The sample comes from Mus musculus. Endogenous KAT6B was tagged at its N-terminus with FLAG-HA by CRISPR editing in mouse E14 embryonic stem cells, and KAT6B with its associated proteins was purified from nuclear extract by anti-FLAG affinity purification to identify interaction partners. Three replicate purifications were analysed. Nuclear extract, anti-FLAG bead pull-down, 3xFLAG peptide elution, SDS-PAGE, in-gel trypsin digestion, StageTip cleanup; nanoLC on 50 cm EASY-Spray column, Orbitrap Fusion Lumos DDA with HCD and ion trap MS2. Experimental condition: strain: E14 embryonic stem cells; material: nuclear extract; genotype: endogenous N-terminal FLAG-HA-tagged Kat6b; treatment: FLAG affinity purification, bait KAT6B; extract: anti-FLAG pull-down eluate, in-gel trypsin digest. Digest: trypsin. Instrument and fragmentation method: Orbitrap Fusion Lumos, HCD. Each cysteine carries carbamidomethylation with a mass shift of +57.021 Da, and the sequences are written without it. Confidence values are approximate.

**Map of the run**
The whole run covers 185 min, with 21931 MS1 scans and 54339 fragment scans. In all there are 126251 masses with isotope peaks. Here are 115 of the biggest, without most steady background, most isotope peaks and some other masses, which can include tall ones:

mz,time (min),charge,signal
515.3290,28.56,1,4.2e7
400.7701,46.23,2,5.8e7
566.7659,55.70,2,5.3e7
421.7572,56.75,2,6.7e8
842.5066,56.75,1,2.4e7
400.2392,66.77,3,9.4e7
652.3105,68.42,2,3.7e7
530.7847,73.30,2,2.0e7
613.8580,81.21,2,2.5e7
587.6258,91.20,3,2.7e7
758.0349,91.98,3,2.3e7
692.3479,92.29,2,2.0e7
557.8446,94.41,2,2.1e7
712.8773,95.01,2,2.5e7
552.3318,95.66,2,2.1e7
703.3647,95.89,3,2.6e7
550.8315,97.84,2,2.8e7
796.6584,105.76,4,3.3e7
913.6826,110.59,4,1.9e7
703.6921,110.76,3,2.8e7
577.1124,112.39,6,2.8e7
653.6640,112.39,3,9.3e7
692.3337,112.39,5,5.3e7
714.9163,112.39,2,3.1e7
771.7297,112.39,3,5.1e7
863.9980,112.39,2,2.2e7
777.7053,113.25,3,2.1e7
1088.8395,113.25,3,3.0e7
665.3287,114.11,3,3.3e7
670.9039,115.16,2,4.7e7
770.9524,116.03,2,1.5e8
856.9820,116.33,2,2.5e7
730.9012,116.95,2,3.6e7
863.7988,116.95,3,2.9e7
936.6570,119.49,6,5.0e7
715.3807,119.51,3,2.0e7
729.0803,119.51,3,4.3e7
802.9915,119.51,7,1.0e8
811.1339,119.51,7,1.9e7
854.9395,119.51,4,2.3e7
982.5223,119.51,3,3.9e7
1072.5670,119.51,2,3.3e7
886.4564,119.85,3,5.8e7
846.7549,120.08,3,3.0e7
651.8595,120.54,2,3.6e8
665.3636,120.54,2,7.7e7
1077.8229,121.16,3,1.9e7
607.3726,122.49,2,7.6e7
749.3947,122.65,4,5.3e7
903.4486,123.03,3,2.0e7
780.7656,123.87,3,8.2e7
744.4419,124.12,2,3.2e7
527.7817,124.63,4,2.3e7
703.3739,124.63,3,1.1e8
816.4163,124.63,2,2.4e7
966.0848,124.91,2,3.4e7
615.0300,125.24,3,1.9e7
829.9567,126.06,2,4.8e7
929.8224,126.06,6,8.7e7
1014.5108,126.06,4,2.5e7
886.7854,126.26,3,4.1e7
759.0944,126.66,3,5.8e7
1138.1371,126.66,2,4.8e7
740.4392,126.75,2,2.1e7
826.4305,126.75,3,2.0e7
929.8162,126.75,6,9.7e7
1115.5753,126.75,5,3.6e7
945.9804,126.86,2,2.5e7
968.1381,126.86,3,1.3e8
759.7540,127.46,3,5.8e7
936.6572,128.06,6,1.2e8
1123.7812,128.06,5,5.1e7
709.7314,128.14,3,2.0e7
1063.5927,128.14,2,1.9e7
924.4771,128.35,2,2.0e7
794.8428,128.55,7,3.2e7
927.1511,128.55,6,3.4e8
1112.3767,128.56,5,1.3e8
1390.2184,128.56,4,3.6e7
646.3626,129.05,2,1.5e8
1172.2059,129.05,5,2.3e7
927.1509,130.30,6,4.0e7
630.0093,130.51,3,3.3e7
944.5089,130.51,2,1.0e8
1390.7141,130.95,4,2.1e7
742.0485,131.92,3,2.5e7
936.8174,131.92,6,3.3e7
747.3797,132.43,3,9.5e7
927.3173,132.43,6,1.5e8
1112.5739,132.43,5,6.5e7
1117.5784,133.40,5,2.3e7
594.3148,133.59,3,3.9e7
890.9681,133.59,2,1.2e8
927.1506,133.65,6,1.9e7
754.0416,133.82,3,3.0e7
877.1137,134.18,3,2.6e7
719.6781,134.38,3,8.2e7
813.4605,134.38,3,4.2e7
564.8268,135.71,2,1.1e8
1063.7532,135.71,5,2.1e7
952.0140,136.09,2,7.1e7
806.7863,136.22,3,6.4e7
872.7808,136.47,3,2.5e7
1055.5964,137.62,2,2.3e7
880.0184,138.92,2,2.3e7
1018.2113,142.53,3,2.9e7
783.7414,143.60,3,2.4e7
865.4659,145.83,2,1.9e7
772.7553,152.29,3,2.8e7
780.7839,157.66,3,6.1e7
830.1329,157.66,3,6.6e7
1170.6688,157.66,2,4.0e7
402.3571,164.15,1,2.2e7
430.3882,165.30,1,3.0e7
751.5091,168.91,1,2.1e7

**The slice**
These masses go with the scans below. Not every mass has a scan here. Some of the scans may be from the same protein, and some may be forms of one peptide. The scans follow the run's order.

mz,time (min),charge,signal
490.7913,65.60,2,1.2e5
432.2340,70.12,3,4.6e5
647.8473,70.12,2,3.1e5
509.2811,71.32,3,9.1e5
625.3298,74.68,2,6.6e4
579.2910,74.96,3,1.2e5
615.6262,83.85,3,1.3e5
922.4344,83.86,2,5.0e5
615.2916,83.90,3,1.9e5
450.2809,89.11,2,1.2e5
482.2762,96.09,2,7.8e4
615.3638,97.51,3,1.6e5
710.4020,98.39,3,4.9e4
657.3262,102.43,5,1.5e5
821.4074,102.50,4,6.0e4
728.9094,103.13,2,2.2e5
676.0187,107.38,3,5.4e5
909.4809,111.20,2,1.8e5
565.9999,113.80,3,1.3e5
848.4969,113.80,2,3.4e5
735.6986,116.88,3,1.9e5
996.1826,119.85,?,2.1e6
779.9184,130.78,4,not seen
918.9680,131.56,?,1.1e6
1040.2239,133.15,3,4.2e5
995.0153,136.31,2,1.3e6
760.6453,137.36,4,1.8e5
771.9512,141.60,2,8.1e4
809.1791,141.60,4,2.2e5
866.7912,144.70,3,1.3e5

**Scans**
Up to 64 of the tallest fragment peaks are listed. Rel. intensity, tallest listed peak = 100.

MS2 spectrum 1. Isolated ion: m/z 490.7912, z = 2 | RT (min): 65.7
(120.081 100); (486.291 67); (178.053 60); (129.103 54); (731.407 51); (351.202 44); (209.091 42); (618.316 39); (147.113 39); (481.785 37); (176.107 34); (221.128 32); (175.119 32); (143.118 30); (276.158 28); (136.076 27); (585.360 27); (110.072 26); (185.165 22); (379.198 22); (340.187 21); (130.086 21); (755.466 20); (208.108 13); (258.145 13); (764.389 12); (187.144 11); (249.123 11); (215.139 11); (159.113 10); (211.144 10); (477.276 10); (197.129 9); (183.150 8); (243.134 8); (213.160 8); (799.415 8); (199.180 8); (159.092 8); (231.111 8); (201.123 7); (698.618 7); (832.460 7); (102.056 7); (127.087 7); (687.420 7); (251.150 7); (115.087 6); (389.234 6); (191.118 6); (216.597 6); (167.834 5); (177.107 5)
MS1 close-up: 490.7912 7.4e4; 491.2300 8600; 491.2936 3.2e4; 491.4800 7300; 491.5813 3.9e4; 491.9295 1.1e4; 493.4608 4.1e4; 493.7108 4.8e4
Candidate sequences:
1. QPGLVPLEK | 0.99
Source protein: Nuclear pore complex protein Nup98-Nup96 (Nup98, Q6PFD9)
Fragment annotation: imm(E) 102.06, y1-H2O 129.10, y1-NH3 130.09, y1 147.11, b2-H2O 208.11, b2-NH3 209.09, y2-H2O 258.15, y2 276.16, PLE internal 340.19, b4-NH3 379.20, precursor-H2O^2 481.79, y4 486.29, y5 585.36, b7-H2O 687.42, y7 755.47

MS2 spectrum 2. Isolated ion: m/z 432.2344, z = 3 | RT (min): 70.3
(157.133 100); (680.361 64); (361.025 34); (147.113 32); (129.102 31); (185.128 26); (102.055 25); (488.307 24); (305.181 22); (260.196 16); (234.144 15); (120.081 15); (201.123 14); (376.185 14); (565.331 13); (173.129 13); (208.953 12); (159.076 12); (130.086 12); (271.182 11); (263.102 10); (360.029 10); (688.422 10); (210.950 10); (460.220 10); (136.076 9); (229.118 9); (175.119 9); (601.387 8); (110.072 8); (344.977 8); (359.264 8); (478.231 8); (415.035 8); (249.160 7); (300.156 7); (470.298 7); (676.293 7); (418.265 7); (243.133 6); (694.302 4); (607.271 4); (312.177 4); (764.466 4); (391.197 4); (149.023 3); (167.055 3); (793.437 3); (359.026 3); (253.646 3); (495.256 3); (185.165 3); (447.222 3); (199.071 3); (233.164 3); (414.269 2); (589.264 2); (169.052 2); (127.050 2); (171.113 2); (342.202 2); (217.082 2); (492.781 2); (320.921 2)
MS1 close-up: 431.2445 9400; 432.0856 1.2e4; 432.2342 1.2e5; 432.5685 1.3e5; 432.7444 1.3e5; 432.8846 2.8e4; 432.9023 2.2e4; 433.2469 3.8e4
Candidate sequences:
1. KFDSESLEVLK | 0.99
Source protein: Probable ATP-dependent RNA helicase DDX52 (Ddx52, Q8K301)
Fragment annotation: imm(E) 102.06, imm(F) 120.08, y1-H2O 129.10, y1-NH3 130.09, y1 147.11, y2 260.20, LEV internal 342.20, y3 359.26, b3 391.20, b4-H2O 460.22, y4-H2O 470.30, b4 478.23, y4 488.31, b5-H2O 589.26, y5 601.39, b5 607.27, b6-H2O 676.29, y6 688.42, b6 694.30
Probably co-isolated: ALDFIASK/2 at m/z 432.74, with b2 185.13, y2 234.14, b3 300.16, y3 305.18, y4 418.27, b4 447.22, y5 565.33, y6 680.36

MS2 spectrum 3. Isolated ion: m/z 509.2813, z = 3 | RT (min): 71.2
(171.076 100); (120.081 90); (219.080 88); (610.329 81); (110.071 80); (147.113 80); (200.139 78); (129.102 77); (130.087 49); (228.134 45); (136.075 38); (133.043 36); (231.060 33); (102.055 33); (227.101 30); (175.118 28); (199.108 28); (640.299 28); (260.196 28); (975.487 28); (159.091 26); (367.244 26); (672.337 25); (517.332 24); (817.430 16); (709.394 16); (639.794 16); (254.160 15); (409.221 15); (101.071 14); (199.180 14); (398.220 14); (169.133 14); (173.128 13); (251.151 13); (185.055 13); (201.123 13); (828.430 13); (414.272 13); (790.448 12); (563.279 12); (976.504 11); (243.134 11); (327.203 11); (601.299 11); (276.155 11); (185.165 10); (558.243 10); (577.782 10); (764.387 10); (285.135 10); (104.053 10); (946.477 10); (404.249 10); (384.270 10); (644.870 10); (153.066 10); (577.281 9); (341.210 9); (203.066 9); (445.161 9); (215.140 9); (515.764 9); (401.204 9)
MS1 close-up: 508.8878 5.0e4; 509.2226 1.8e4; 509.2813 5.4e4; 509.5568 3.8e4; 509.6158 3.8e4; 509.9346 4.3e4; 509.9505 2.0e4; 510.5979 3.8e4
Candidate sequences:
1. RPLQDVCFHLLK | 0.99
Source protein: Nuclear pore complex protein Nup98-Nup96 (Nup98, Q6PFD9)
Fragment annotation: imm(Q) 101.07, imm(H) 110.07, imm(F) 120.08, y1-H2O 129.10, y1-NH3 130.09, imm(C(cam)) 133.04, y1 147.11, b3-H2O^2 175.12, b2 254.16, y2 260.20, b3 367.24, FHL internal 398.22, y6^2 409.22, CFH internal 445.16, b9^2 577.28, b9^2 iso1 577.78, b5 610.33, b6 709.39, y6 817.43

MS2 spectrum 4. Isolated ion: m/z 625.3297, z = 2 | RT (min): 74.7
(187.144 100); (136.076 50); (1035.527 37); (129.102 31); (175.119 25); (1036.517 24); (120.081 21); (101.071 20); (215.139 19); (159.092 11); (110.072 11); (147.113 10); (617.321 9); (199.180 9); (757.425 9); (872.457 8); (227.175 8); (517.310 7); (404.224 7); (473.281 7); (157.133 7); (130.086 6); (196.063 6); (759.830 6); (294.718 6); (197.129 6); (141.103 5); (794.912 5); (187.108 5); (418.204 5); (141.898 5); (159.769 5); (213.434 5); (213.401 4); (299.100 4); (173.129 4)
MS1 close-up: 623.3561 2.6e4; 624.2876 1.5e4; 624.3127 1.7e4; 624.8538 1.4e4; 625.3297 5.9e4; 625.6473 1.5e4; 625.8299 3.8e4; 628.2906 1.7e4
Candidate sequences: unknown

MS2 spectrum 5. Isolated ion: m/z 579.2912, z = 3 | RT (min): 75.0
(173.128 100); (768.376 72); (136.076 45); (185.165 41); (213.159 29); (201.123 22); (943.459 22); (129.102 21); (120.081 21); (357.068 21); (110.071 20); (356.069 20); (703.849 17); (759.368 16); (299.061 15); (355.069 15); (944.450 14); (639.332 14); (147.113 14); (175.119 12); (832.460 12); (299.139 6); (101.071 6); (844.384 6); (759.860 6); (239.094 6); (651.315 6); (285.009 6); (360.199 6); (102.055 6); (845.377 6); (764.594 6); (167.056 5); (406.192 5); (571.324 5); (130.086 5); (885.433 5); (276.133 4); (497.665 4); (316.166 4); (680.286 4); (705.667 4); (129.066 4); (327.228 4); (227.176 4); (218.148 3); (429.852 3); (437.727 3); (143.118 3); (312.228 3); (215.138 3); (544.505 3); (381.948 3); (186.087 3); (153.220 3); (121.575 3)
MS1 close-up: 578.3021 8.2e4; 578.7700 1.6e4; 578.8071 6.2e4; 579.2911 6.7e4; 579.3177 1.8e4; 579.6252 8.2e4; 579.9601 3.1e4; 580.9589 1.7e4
Candidate sequences:
1. SLEELRLEDYQANR | 0.85
Source protein: Nuclear pore complex protein Nup98-Nup96 (Nup98, Q6PFD9)
Fragment annotation: imm(Q) 101.07, imm(E) 102.06, imm(Y) 136.08, a2 173.13, y1 175.12, AN internal 186.09, b2 201.12, y3 360.20, y10^2 639.33, y5 651.32, y11^2 703.85, y12-H2O^2 759.37, y12-NH3^2 759.86, y12^2 768.38

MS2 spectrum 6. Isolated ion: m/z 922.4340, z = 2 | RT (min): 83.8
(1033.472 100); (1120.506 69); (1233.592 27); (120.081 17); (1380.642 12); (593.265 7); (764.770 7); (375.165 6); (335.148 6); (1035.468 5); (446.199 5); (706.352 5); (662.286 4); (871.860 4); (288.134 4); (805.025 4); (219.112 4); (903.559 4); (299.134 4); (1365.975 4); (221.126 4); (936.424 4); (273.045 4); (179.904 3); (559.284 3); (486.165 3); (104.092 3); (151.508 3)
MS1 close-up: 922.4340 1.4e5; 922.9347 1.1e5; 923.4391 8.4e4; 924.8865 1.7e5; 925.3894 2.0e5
Candidate sequences:
1. FASGTFLSPSASVQECR | 0.90
Source protein: Nuclear pore complex protein Nup98-Nup96 (Nup98, Q6PFD9)
Fragment annotation: imm(F) 120.08, b2 219.11, b3-H2O 288.13, y2 335.15, b5-H2O 446.20, b6-H2O 593.27, b7-H2O 706.35, y8 936.42, y9 1033.47, y10 1120.51, y11 1233.59, y12 1380.64

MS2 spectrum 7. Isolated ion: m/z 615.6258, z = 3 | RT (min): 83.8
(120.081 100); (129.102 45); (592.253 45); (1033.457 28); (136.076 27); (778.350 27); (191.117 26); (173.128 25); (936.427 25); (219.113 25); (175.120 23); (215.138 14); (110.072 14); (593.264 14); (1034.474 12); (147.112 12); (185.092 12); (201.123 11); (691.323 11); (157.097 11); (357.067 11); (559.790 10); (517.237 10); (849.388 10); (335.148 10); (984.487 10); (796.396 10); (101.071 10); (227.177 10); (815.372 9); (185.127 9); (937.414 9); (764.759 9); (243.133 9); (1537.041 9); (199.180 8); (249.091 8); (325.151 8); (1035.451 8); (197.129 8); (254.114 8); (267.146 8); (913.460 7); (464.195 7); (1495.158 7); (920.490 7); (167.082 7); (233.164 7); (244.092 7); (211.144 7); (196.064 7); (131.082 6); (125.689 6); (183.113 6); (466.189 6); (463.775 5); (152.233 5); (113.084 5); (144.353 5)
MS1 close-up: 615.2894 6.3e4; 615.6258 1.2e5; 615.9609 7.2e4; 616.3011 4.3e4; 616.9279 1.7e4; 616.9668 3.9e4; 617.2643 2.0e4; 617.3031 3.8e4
Candidate sequences:
1. FASGTFLSPSASVQECR picked at isotope +1 | 0.99
Source protein: Nuclear pore complex protein Nup98-Nup96 (Nup98, Q6PFD9)
Fragment annotation: imm(Q) 101.07, imm(F) 120.08, SP-CO internal 157.10, SP-H2O internal 167.08, LS-CO internal 173.13, y1 175.12, LS-H2O internal 183.11, SP internal 185.09, a2 191.12, LS internal 201.12, b2 219.11, y2 335.15, y3 464.20, y9^2 517.24, y4 592.25, b6-H2O 593.26, y5 691.32, y6 778.35, y7 849.39, y8 936.43, y9 1033.46

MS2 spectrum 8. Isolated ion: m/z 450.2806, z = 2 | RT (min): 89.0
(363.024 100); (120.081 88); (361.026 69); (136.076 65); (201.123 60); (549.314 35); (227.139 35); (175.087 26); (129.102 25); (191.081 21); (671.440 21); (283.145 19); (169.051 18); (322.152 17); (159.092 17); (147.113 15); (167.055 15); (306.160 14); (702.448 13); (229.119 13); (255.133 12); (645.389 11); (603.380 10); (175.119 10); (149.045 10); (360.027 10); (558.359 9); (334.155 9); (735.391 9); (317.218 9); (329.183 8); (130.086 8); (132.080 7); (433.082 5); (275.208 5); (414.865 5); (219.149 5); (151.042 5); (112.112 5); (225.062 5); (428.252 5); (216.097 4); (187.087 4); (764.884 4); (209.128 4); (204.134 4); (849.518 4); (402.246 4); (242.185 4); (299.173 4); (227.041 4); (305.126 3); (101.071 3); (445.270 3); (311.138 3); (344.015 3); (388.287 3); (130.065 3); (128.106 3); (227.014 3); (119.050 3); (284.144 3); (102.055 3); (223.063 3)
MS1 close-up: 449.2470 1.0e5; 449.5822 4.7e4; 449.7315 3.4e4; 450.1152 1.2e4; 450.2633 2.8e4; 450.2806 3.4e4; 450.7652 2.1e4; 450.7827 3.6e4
Candidate sequences:
1. DILLQGLK | 0.99
Source protein: Serine/threonine-protein kinase VRK1 (Vrk1, Q80X41)
Fragment annotation: imm(Q) 101.07, y1-H2O 129.10, y1-NH3 130.09, y1 147.11, a2 201.12, b2 229.12, y2-H2O 242.19, y3 317.22, y4-NH3 428.25, y4 445.27, y5 558.36, y6 671.44

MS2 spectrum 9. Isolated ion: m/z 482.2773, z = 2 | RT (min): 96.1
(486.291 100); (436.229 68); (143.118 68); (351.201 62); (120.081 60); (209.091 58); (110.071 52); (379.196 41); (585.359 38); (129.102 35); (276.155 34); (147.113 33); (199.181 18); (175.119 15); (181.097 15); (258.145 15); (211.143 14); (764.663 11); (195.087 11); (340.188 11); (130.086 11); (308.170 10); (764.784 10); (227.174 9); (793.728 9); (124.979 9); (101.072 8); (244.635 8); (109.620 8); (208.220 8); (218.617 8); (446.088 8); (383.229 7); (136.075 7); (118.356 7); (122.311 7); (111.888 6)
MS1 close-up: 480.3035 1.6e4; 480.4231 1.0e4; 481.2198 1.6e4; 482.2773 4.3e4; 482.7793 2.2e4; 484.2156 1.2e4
Compared with scan 1, the neutral mass is about 17.03 Da lighter. The peaks in common include scan 1's y1, y2, y4 and y5.
Candidate sequences:
1. [-17.0265]-QPGLVPLEK | 0.99
Source protein: Nuclear pore complex protein Nup98-Nup96 (Nup98, Q6PFD9)
Fragment annotation: imm(Q) 101.07, y1-H2O 129.10, y1-NH3 130.09, y1 147.11, a2 181.10, b2 209.09, y2-H2O 258.15, y2 276.16, PLE internal 340.19, a4 351.20, b4 379.20, y4 486.29, y5 585.36

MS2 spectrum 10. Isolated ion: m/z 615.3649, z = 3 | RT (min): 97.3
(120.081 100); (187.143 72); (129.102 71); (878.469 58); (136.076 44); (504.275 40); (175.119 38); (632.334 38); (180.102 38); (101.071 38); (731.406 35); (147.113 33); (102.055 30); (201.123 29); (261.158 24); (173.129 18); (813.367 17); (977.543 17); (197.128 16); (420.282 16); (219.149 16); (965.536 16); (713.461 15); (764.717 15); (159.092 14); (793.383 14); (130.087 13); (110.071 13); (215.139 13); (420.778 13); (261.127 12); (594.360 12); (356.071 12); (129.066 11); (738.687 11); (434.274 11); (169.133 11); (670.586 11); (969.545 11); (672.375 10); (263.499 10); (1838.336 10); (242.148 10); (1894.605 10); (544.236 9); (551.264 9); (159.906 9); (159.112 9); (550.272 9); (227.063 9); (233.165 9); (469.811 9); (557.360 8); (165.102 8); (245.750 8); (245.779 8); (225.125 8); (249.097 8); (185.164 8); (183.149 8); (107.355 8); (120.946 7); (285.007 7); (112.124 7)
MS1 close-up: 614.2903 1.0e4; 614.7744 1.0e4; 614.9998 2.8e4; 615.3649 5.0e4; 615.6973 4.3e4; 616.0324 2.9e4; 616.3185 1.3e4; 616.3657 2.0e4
Candidate sequences:
1. KGFKPPVLVFVQSIER | 0.90
Source protein: Probable ATP-dependent RNA helicase DDX52 (Ddx52, Q8K301)
Fragment annotation: imm(Q) 101.07, imm(E) 102.06, imm(F) 120.08, y1 175.12, b8^2 434.27, y4 504.28, y5 632.33, y6 731.41, y7 878.47, y8 977.54

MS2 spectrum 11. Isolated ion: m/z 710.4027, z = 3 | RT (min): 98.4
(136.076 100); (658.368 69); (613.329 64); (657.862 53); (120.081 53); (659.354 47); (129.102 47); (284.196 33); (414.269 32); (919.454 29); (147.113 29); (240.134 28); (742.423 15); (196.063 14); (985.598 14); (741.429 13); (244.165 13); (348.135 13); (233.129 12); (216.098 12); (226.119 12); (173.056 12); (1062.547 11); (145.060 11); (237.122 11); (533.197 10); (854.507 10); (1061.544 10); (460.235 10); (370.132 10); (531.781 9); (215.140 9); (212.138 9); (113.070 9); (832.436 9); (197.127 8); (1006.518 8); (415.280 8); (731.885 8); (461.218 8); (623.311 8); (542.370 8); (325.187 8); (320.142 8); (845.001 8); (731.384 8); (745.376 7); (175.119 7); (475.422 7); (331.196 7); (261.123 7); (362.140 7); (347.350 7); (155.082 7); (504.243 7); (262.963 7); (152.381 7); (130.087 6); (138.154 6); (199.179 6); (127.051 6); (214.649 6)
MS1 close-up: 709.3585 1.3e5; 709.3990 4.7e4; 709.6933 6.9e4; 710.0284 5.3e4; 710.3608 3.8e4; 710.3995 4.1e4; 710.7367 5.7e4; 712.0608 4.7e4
Candidate sequences: no reliable match

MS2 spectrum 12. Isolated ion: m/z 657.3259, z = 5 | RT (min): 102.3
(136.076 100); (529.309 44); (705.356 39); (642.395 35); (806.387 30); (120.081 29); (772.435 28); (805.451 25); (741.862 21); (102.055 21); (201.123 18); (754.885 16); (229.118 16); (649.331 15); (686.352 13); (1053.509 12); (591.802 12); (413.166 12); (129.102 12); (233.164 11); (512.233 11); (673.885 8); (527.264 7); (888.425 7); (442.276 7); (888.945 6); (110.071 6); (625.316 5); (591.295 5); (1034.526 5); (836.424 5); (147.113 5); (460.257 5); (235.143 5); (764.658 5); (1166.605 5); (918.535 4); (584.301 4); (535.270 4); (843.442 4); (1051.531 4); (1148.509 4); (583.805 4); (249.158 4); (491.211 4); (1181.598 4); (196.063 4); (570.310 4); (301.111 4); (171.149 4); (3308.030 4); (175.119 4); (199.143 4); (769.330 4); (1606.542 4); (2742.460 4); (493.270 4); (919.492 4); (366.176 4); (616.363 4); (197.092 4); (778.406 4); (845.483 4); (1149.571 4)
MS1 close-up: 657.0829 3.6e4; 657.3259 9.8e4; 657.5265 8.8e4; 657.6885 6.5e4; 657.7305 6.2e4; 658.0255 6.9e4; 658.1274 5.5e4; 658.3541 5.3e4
Candidate sequences:
1. VEHINLHPELDGQEYVVEFDFPGKDSIR | 0.99
Source protein: DNA topoisomerase 1 (Top1, Q04750)
Fragment annotation: imm(E) 102.06, imm(H) 110.07, imm(F) 120.08, imm(Y) 136.08, VV-CO internal 171.15, y1 175.12, VV internal 199.14, a2 201.12, b2 229.12, DGQ internal 301.11, b3 366.18, y8^2 460.26, VEFD internal 491.21, PELDG internal 512.23, b9^2 535.27, y10^2 591.30, b16^3 625.32, b11^2 649.33, y12^2 705.36, b13^2 741.86, y13^2 754.89, y7 772.44, b14^2 806.39, y14^2 836.42, b7 843.44, y8 919.49, y9 1034.53, b18^2 1051.53, y10 1181.60

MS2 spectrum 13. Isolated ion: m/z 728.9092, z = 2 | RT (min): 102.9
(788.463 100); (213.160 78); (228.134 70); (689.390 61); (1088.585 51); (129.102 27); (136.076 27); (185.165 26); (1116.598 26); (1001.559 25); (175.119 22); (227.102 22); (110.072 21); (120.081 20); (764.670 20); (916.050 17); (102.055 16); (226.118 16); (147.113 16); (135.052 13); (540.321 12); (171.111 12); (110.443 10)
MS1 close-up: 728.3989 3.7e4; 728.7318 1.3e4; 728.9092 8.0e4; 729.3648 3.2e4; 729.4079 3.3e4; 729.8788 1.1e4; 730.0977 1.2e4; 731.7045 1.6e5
Candidate sequences:
1. LNLDNVVSVSIGAR | 0.90
Source protein: Probable ATP-dependent RNA helicase DDX52 (Ddx52, Q8K301)
Fragment annotation: IG internal 171.11, y1 175.12, b2 228.13, y7 689.39, y8 788.46, y10 1001.56, y11 1116.60

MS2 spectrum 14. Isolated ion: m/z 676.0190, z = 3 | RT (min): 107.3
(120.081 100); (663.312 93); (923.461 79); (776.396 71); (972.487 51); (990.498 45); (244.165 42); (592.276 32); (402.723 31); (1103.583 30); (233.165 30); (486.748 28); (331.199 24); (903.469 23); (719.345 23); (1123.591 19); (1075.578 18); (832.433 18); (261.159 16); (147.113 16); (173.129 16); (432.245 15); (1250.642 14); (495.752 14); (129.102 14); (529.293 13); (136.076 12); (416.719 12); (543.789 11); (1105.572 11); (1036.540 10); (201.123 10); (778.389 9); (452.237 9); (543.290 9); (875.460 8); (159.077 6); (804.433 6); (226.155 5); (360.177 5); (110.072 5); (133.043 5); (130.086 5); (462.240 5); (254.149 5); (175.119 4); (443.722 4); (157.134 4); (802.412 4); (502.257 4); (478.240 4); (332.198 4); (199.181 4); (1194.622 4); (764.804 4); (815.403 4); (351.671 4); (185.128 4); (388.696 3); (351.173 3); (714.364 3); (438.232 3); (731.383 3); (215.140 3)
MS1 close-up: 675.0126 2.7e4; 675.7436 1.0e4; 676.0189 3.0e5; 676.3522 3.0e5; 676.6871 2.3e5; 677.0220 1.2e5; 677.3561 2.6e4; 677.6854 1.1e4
Candidate sequences:
1. TGFREQLASIFLACTSPK | 0.99
Source protein: Probable ATP-dependent RNA helicase DDX52 (Ddx52, Q8K301)
Fragment annotation: imm(F) 120.08, y1-H2O 129.10, y1-NH3 130.09, imm(C(cam)) 133.04, y1 147.11, LA-CO internal 157.13, b2 159.08, SI-CO internal 173.13, LA internal 185.13, SI internal 201.12, y2-H2O 226.16, IF-CO internal 233.17, y2 244.17, IF internal 261.16, y3 331.20, FLA internal 332.20, b6-H2O^2 351.17, b6^2 360.18, y7^2 388.70, b7^2 416.72, y4 432.25, b8-NH3^2 443.72, b8^2 452.24, b4 462.24, b9-H2O^2 486.75, b9^2 495.75, b10-H2O^2 543.29, b10-NH3^2 543.79, y5 592.28, y6 663.31, b6 719.35, y7 776.40, a7 804.43, b7-NH3 815.40, b7 832.43, b8 903.47, y8 923.46, b9-H2O 972.49, b9 990.50, y9 1036.54, b10 1103.58, y10-H2O 1105.57, y10 1123.59, y11 1194.62, b11 1250.64

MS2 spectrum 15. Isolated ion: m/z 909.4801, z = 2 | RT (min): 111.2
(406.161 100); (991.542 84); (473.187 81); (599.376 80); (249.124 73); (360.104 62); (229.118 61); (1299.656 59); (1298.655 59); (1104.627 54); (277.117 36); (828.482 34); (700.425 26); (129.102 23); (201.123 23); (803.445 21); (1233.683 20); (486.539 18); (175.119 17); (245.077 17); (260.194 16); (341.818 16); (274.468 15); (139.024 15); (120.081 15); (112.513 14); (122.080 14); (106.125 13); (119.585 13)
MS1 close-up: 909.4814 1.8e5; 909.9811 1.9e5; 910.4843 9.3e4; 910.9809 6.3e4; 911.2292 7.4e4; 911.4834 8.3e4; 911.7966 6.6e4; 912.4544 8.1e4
Candidate sequences:
1. LDEDLQLYQTPLELK | 0.99
Source protein: Nuclear pore complex protein Nup98-Nup96 (Nup98, Q6PFD9)
Fragment annotation: y1-H2O 129.10, a2 201.12, b2 229.12, DE internal 245.08, y2 260.19, DED internal 360.10, b4 473.19, y5 599.38, y6 700.43, y7 828.48, y8 991.54, y9 1104.63

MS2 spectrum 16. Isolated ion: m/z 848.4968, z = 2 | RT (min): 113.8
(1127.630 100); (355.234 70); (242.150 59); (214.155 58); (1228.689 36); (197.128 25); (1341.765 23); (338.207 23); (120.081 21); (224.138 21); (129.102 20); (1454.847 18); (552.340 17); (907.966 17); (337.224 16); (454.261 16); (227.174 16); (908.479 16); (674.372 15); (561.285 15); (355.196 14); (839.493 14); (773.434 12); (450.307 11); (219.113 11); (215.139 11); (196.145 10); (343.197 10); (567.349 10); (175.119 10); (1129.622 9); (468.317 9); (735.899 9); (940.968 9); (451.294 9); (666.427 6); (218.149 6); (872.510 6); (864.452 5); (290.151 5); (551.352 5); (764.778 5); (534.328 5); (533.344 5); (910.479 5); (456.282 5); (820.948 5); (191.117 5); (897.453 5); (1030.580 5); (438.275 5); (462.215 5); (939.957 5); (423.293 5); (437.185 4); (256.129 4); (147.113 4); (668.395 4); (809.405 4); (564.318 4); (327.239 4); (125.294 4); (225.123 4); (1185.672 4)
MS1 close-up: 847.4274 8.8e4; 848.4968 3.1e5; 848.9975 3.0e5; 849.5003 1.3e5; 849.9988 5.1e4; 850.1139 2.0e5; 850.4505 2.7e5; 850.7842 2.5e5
Candidate sequences:
1. QLLLTPSAVVIVEDAK | 0.99
Source protein: Unconventional myosin-Ic (Myo1c, Q9WTI7)
Fragment annotation: y1-H2O 129.10, y1 147.11, LT-H2O internal 197.13, a2 214.16, LT internal 215.14, y2 218.15, b2-H2O 224.14, b2-NH3 225.12, LL internal 227.17, b2 242.15, PSA internal 256.13, a3 327.24, b3-H2O 337.22, b3-NH3 338.21, PSAV internal 355.20, b3 355.23, b4-H2O 450.31, b4-NH3 451.29, y4 462.22, b4 468.32, b5-H2O 551.35, b5-NH3 552.34, y5 561.29, y11^2 564.32, PSAVVI internal 567.35, y6 674.37, y7 773.43, precursor-H2O^2 839.49, y8 872.51, y10 1030.58, y11 1127.63, y12 1228.69, y13 1341.77, y14 1454.85

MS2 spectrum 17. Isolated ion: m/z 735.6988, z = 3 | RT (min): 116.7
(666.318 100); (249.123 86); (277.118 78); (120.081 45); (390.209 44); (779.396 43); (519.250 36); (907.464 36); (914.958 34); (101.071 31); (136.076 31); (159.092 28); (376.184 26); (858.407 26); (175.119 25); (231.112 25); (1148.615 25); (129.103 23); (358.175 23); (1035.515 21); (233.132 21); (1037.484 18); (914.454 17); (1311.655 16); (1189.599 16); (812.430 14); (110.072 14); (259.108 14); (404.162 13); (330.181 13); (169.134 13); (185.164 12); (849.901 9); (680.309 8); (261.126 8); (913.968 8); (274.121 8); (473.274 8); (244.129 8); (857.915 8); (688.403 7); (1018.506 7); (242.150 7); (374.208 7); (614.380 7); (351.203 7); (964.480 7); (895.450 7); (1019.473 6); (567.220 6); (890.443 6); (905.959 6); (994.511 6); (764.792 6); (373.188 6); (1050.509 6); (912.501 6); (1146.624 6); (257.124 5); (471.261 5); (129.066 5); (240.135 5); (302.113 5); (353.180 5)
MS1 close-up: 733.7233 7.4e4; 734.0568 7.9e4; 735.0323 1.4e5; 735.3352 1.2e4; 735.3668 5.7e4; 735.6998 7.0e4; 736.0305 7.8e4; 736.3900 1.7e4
Candidate sequences:
1. EFVLCDKYLQQIFESQR picked at isotope +2 | 0.99
Source protein: SWI/SNF-related matrix-associated actin-dependent regulator of chromatin subfamily D member 1 (Smarcd1, Q61466)
Fragment annotation: imm(Q) 101.07, imm(F) 120.08, imm(Y) 136.08, y1 175.12, LQ internal 242.15, DK internal 244.13, a2 249.12, QQ internal 257.12, b2-H2O 259.11, LC internal 274.12, b2 277.12, b3-H2O 358.18, y3-NH3 373.19, b3 376.18, y3 390.21, b4-H2O 471.26, y4 519.25, CDKY internal 567.22, y5 666.32, y6 779.40, y13^2 857.92, y7-NH3 890.44, y14-NH3^2 905.96, y7 907.46, y14^2 914.45, y14^2 iso1 914.96, y8-NH3 1018.51, y8 1035.52, b8-H2O 1037.48, y9 1148.62, y10 1311.66

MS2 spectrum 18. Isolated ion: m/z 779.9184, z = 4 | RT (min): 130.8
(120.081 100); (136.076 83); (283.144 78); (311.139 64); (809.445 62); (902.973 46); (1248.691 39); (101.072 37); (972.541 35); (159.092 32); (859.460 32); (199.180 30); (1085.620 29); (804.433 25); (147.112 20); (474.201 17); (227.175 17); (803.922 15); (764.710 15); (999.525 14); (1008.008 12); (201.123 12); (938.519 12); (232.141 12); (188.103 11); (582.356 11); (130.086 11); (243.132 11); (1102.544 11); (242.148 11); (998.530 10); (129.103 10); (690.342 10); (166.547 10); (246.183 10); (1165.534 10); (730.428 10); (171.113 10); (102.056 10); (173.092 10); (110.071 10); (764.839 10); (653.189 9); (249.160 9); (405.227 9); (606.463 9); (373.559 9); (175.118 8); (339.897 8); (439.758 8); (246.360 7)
Candidate sequences:
1. LLQNILDAGFQVPTPIQM[+15.9949]QAIPVMLHGR | 0.90
Source protein: Probable ATP-dependent RNA helicase DDX52 (Ddx52, Q8K301)
Fragment annotation: imm(Q) 101.07, imm(H) 110.07, imm(F) 120.08, y1 175.12, a2 199.18, b2 227.18, y2 232.14, y7^2 405.23, b5 582.36, y12-NH3^2 690.34, y14^2 803.92, y7 809.45, y16^2 902.97, b9 938.52, b10 1085.62

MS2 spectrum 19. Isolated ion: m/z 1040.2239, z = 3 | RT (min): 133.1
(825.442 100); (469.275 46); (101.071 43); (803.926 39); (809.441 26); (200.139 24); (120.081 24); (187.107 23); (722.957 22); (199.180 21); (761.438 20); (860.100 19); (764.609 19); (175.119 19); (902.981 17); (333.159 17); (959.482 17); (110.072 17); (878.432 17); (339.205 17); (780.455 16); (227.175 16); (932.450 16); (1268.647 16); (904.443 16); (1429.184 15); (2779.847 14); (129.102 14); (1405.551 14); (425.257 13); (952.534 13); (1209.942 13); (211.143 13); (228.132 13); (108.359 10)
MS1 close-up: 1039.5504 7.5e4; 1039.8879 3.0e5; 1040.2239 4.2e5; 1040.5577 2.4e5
Candidate sequences:
1. LLQNILDAGFQ[+0.9840]VPTPIQMQAIPVM[+15.9949]LHGR picked at isotope +1 | 0.55
2. LLQNILDAGFQVPTPIQMQAIPVM[+15.9949]LHGR picked at isotope +2 | 0.25
3. LLQN[+0.9840]ILDAGFQVPTPIQMQAIPVM[+15.9949]LHGR picked at isotope +1 | 0.05
A deamidated peptide is hard to tell from a heavier isotope of the unmodified one.
Source protein: Probable ATP-dependent RNA helicase DDX52 (Ddx52, Q8K301)
Fragment annotation, taking the likeliest candidate: imm(Q) 101.07, imm(H) 110.07, imm(F) 120.08, y1 175.12, a2 199.18, NI-CO internal 200.14, PI internal 211.14, b2 227.18, NI internal 228.13, b4 469.28, y7-CH4SO 761.44, y14^2 803.93, y7 825.44, y16^2 902.98, y17^2 952.53, y11 1268.65

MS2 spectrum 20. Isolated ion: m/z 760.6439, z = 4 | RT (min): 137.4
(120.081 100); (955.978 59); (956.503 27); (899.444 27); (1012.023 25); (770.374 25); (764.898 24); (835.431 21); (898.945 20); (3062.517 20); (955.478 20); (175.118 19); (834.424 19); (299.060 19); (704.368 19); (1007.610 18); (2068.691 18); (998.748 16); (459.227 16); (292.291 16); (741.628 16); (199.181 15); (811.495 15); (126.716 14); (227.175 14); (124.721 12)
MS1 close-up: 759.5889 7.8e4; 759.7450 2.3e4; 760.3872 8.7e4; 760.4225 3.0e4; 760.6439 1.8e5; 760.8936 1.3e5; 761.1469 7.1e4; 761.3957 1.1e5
Candidate sequences:
1. DRVGVQDFVLLENFTSEAAFIENLRR picked at isotope +1 | 0.45
2. DRVGVQDFVLLENFTSEAAFIEN[+0.9840]LRR | 0.30
A deamidated peptide is hard to tell from a heavier isotope of the unmodified one.
Source protein: Unconventional myosin-Ic (Myo1c, Q9WTI7), if the peptide is right
Fragment annotation, taking the likeliest candidate: imm(F) 120.08, y1 175.12, LL-CO internal 199.18, LL internal 227.18, b8^2 459.23, b7 770.37, y14^2 834.42, y15^2 898.95, b8-H2O 899.44, y16^2 955.48, y16^2 iso1 955.98, y17^2 1012.02

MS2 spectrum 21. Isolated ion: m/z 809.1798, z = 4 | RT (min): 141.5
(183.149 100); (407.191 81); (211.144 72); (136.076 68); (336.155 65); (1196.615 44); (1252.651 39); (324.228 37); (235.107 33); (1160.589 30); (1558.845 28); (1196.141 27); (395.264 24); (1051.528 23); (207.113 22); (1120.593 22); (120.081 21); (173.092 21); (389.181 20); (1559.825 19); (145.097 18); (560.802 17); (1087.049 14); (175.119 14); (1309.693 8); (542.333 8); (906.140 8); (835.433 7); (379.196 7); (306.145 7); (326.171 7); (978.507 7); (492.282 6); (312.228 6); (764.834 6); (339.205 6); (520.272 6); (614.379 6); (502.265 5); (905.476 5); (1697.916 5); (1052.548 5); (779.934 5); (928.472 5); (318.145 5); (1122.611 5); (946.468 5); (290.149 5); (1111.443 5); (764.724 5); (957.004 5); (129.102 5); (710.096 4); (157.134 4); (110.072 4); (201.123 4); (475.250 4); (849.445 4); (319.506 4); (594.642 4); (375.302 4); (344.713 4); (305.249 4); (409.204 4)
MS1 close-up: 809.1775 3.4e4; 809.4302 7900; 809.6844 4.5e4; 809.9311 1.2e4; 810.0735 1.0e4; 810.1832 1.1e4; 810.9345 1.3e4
Candidate sequences:
1. TAYAIPILAFAFVCHPEVLPIYSELKDR | 0.90
Source protein: Sodium-coupled neutral amino acid transporter 4 (Slc38a4, Q8R1S9)
Fragment annotation: imm(H) 110.07, imm(F) 120.08, imm(Y) 136.08, a2 145.10, b2 173.09, y1 175.12, IP-CO internal 183.15, AY-CO internal 207.11, IP internal 211.14, AY internal 235.11, y2 290.15, AYA internal 306.15, b3-H2O 318.15, IPI internal 324.23, PEV internal 326.17, b3 336.16, a4 379.20, b4-H2O 389.18, AIPI internal 395.26, b4 407.19, a5 492.28, b5-H2O 502.27, b5 520.27, PILAF internal 542.33, y9^2 560.80, y13^2 779.93, y21^3 835.43, y23^3 905.48, y15^2 928.47, y17^2 1051.53, y18^2 1087.05, y9 1120.59, y19^2 1160.59, y21^2 1252.65, y13 1558.85

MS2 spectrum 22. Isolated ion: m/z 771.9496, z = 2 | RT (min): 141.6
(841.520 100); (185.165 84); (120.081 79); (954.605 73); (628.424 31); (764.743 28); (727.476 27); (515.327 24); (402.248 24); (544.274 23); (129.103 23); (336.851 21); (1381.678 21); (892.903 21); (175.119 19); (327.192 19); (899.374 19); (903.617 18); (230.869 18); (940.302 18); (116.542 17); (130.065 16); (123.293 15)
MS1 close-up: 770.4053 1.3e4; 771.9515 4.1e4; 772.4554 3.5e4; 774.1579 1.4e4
Candidate sequences:
1. VLDNFLNVLINIR | 0.99
Source protein: [Pyruvate dehydrogenase (acetyl-transferring)] kinase isozyme 3, mitochondrial (Pdk3, Q922H2)
Fragment annotation: imm(F) 120.08, y1 175.12, a2 185.17, y3 402.25, y4 515.33, y5 628.42, y6 727.48, y7 841.52, y8 954.61

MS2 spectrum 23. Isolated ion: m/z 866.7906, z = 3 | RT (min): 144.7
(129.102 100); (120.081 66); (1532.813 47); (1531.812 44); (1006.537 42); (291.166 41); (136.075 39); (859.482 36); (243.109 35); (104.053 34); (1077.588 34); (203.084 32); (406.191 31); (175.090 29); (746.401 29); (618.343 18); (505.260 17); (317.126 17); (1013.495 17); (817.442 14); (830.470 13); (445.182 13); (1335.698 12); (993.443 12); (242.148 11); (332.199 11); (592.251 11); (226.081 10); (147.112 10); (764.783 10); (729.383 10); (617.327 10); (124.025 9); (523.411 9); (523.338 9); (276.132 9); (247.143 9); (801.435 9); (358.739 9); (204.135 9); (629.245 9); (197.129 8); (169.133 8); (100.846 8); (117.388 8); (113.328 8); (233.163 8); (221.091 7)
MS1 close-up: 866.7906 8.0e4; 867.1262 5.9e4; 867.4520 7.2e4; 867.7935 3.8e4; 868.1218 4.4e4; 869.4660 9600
Candidate sequences:
1. MANQFALYKPVTDLFLQLVDSGK | 0.99
Source protein: Leucine-rich PPR motif-containing protein, mitochondrial (Lrpprc, Q6PB66)
Fragment annotation: imm(M) 104.05, imm(F) 120.08, y1-H2O 129.10, imm(Y) 136.08, y1 147.11, PV-CO internal 169.13, a2 175.09, PV internal 197.13, b2 203.08, y2 204.14, LQ internal 242.15, NQ internal 243.11, QF internal 276.13, y3 291.17, b3 317.13, y4 406.19, b4 445.18, y5 505.26, b5 592.25, y6 618.34, y7-NH3 729.38, y7 746.40, y15^2 830.47, y8 859.48, y9 1006.54, y19^2 1077.59, y12 1335.70, y14 1531.81, y14 iso1 1532.81

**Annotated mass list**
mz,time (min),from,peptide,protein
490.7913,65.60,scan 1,QPGLVPLEK,Nup98
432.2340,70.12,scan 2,KFDSESLEVLK,Ddx52
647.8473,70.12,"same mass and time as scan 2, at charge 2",KFDSESLEVLK,Ddx52
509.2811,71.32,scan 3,RPLQDVCFHLLK,Nup98
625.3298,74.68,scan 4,unassigned,-
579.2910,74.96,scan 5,SLEELRLEDYQANR,Nup98
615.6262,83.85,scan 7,FASGTFLSPSASVQECR picked at isotope +1,Nup98
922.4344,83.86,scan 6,FASGTFLSPSASVQECR,Nup98
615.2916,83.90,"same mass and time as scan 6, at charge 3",FASGTFLSPSASVQECR,Nup98
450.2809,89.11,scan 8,DILLQGLK,Vrk1
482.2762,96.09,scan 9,[-17.0265]-QPGLVPLEK,Nup98
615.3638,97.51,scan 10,KGFKPPVLVFVQSIER,Ddx52
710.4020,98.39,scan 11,unassigned,-
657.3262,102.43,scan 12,VEHINLHPELDGQEYVVEFDFPGKDSIR,Top1
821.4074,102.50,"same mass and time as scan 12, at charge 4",VEHINLHPELDGQEYVVEFDFPGKDSIR,Top1
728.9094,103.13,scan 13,LNLDNVVSVSIGAR,Ddx52
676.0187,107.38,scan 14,TGFREQLASIFLACTSPK,Ddx52
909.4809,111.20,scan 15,LDEDLQLYQTPLELK,Nup98
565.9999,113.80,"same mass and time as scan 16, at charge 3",QLLLTPSAVVIVEDAK,Myo1c
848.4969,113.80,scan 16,QLLLTPSAVVIVEDAK,Myo1c
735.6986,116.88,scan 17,EFVLCDKYLQQIFESQR picked at isotope +2,Smarcd1
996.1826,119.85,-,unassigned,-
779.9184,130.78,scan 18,LLQNILDAGFQVPTPIQM[+15.9949]QAIPVMLHGR,Ddx52
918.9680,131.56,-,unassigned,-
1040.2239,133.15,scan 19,LLQNILDAGFQ[+0.9840]VPTPIQMQAIPVM[+15.9949]LHGR picked at isotope +1 (uncertain),Ddx52
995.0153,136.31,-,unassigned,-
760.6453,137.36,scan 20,DRVGVQDFVLLENFTSEAAFIENLRR picked at isotope +1 (only a guess),"Myo1c, if the peptide is right"
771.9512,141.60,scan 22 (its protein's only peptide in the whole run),VLDNFLNVLINIR,Pdk3 (rests on one peptide)
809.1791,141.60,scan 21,TAYAIPILAFAFVCHPEVLPIYSELKDR,Slc38a4
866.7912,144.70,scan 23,MANQFALYKPVTDLFLQLVDSGK,Lrpprc

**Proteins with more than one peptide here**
- Scans 1, 3, 5, 6, 7, 9 and 15: 5 peptides of Nuclear pore complex protein Nup98-Nup96 (Nup98, Q6PFD9). These scans cover residues 199-212, 1052-1068, 1113-1121, 1207-1221 and 1485-1496 of its 1816 residues.
- Scans 2, 10, 13, 14, 18 and 19: 5 peptides of Probable ATP-dependent RNA helicase DDX52 (Ddx52, Q8K301). These scans cover residues 34-44, 177-204, 330-347, 367-380 and 410-425 of its 598 residues.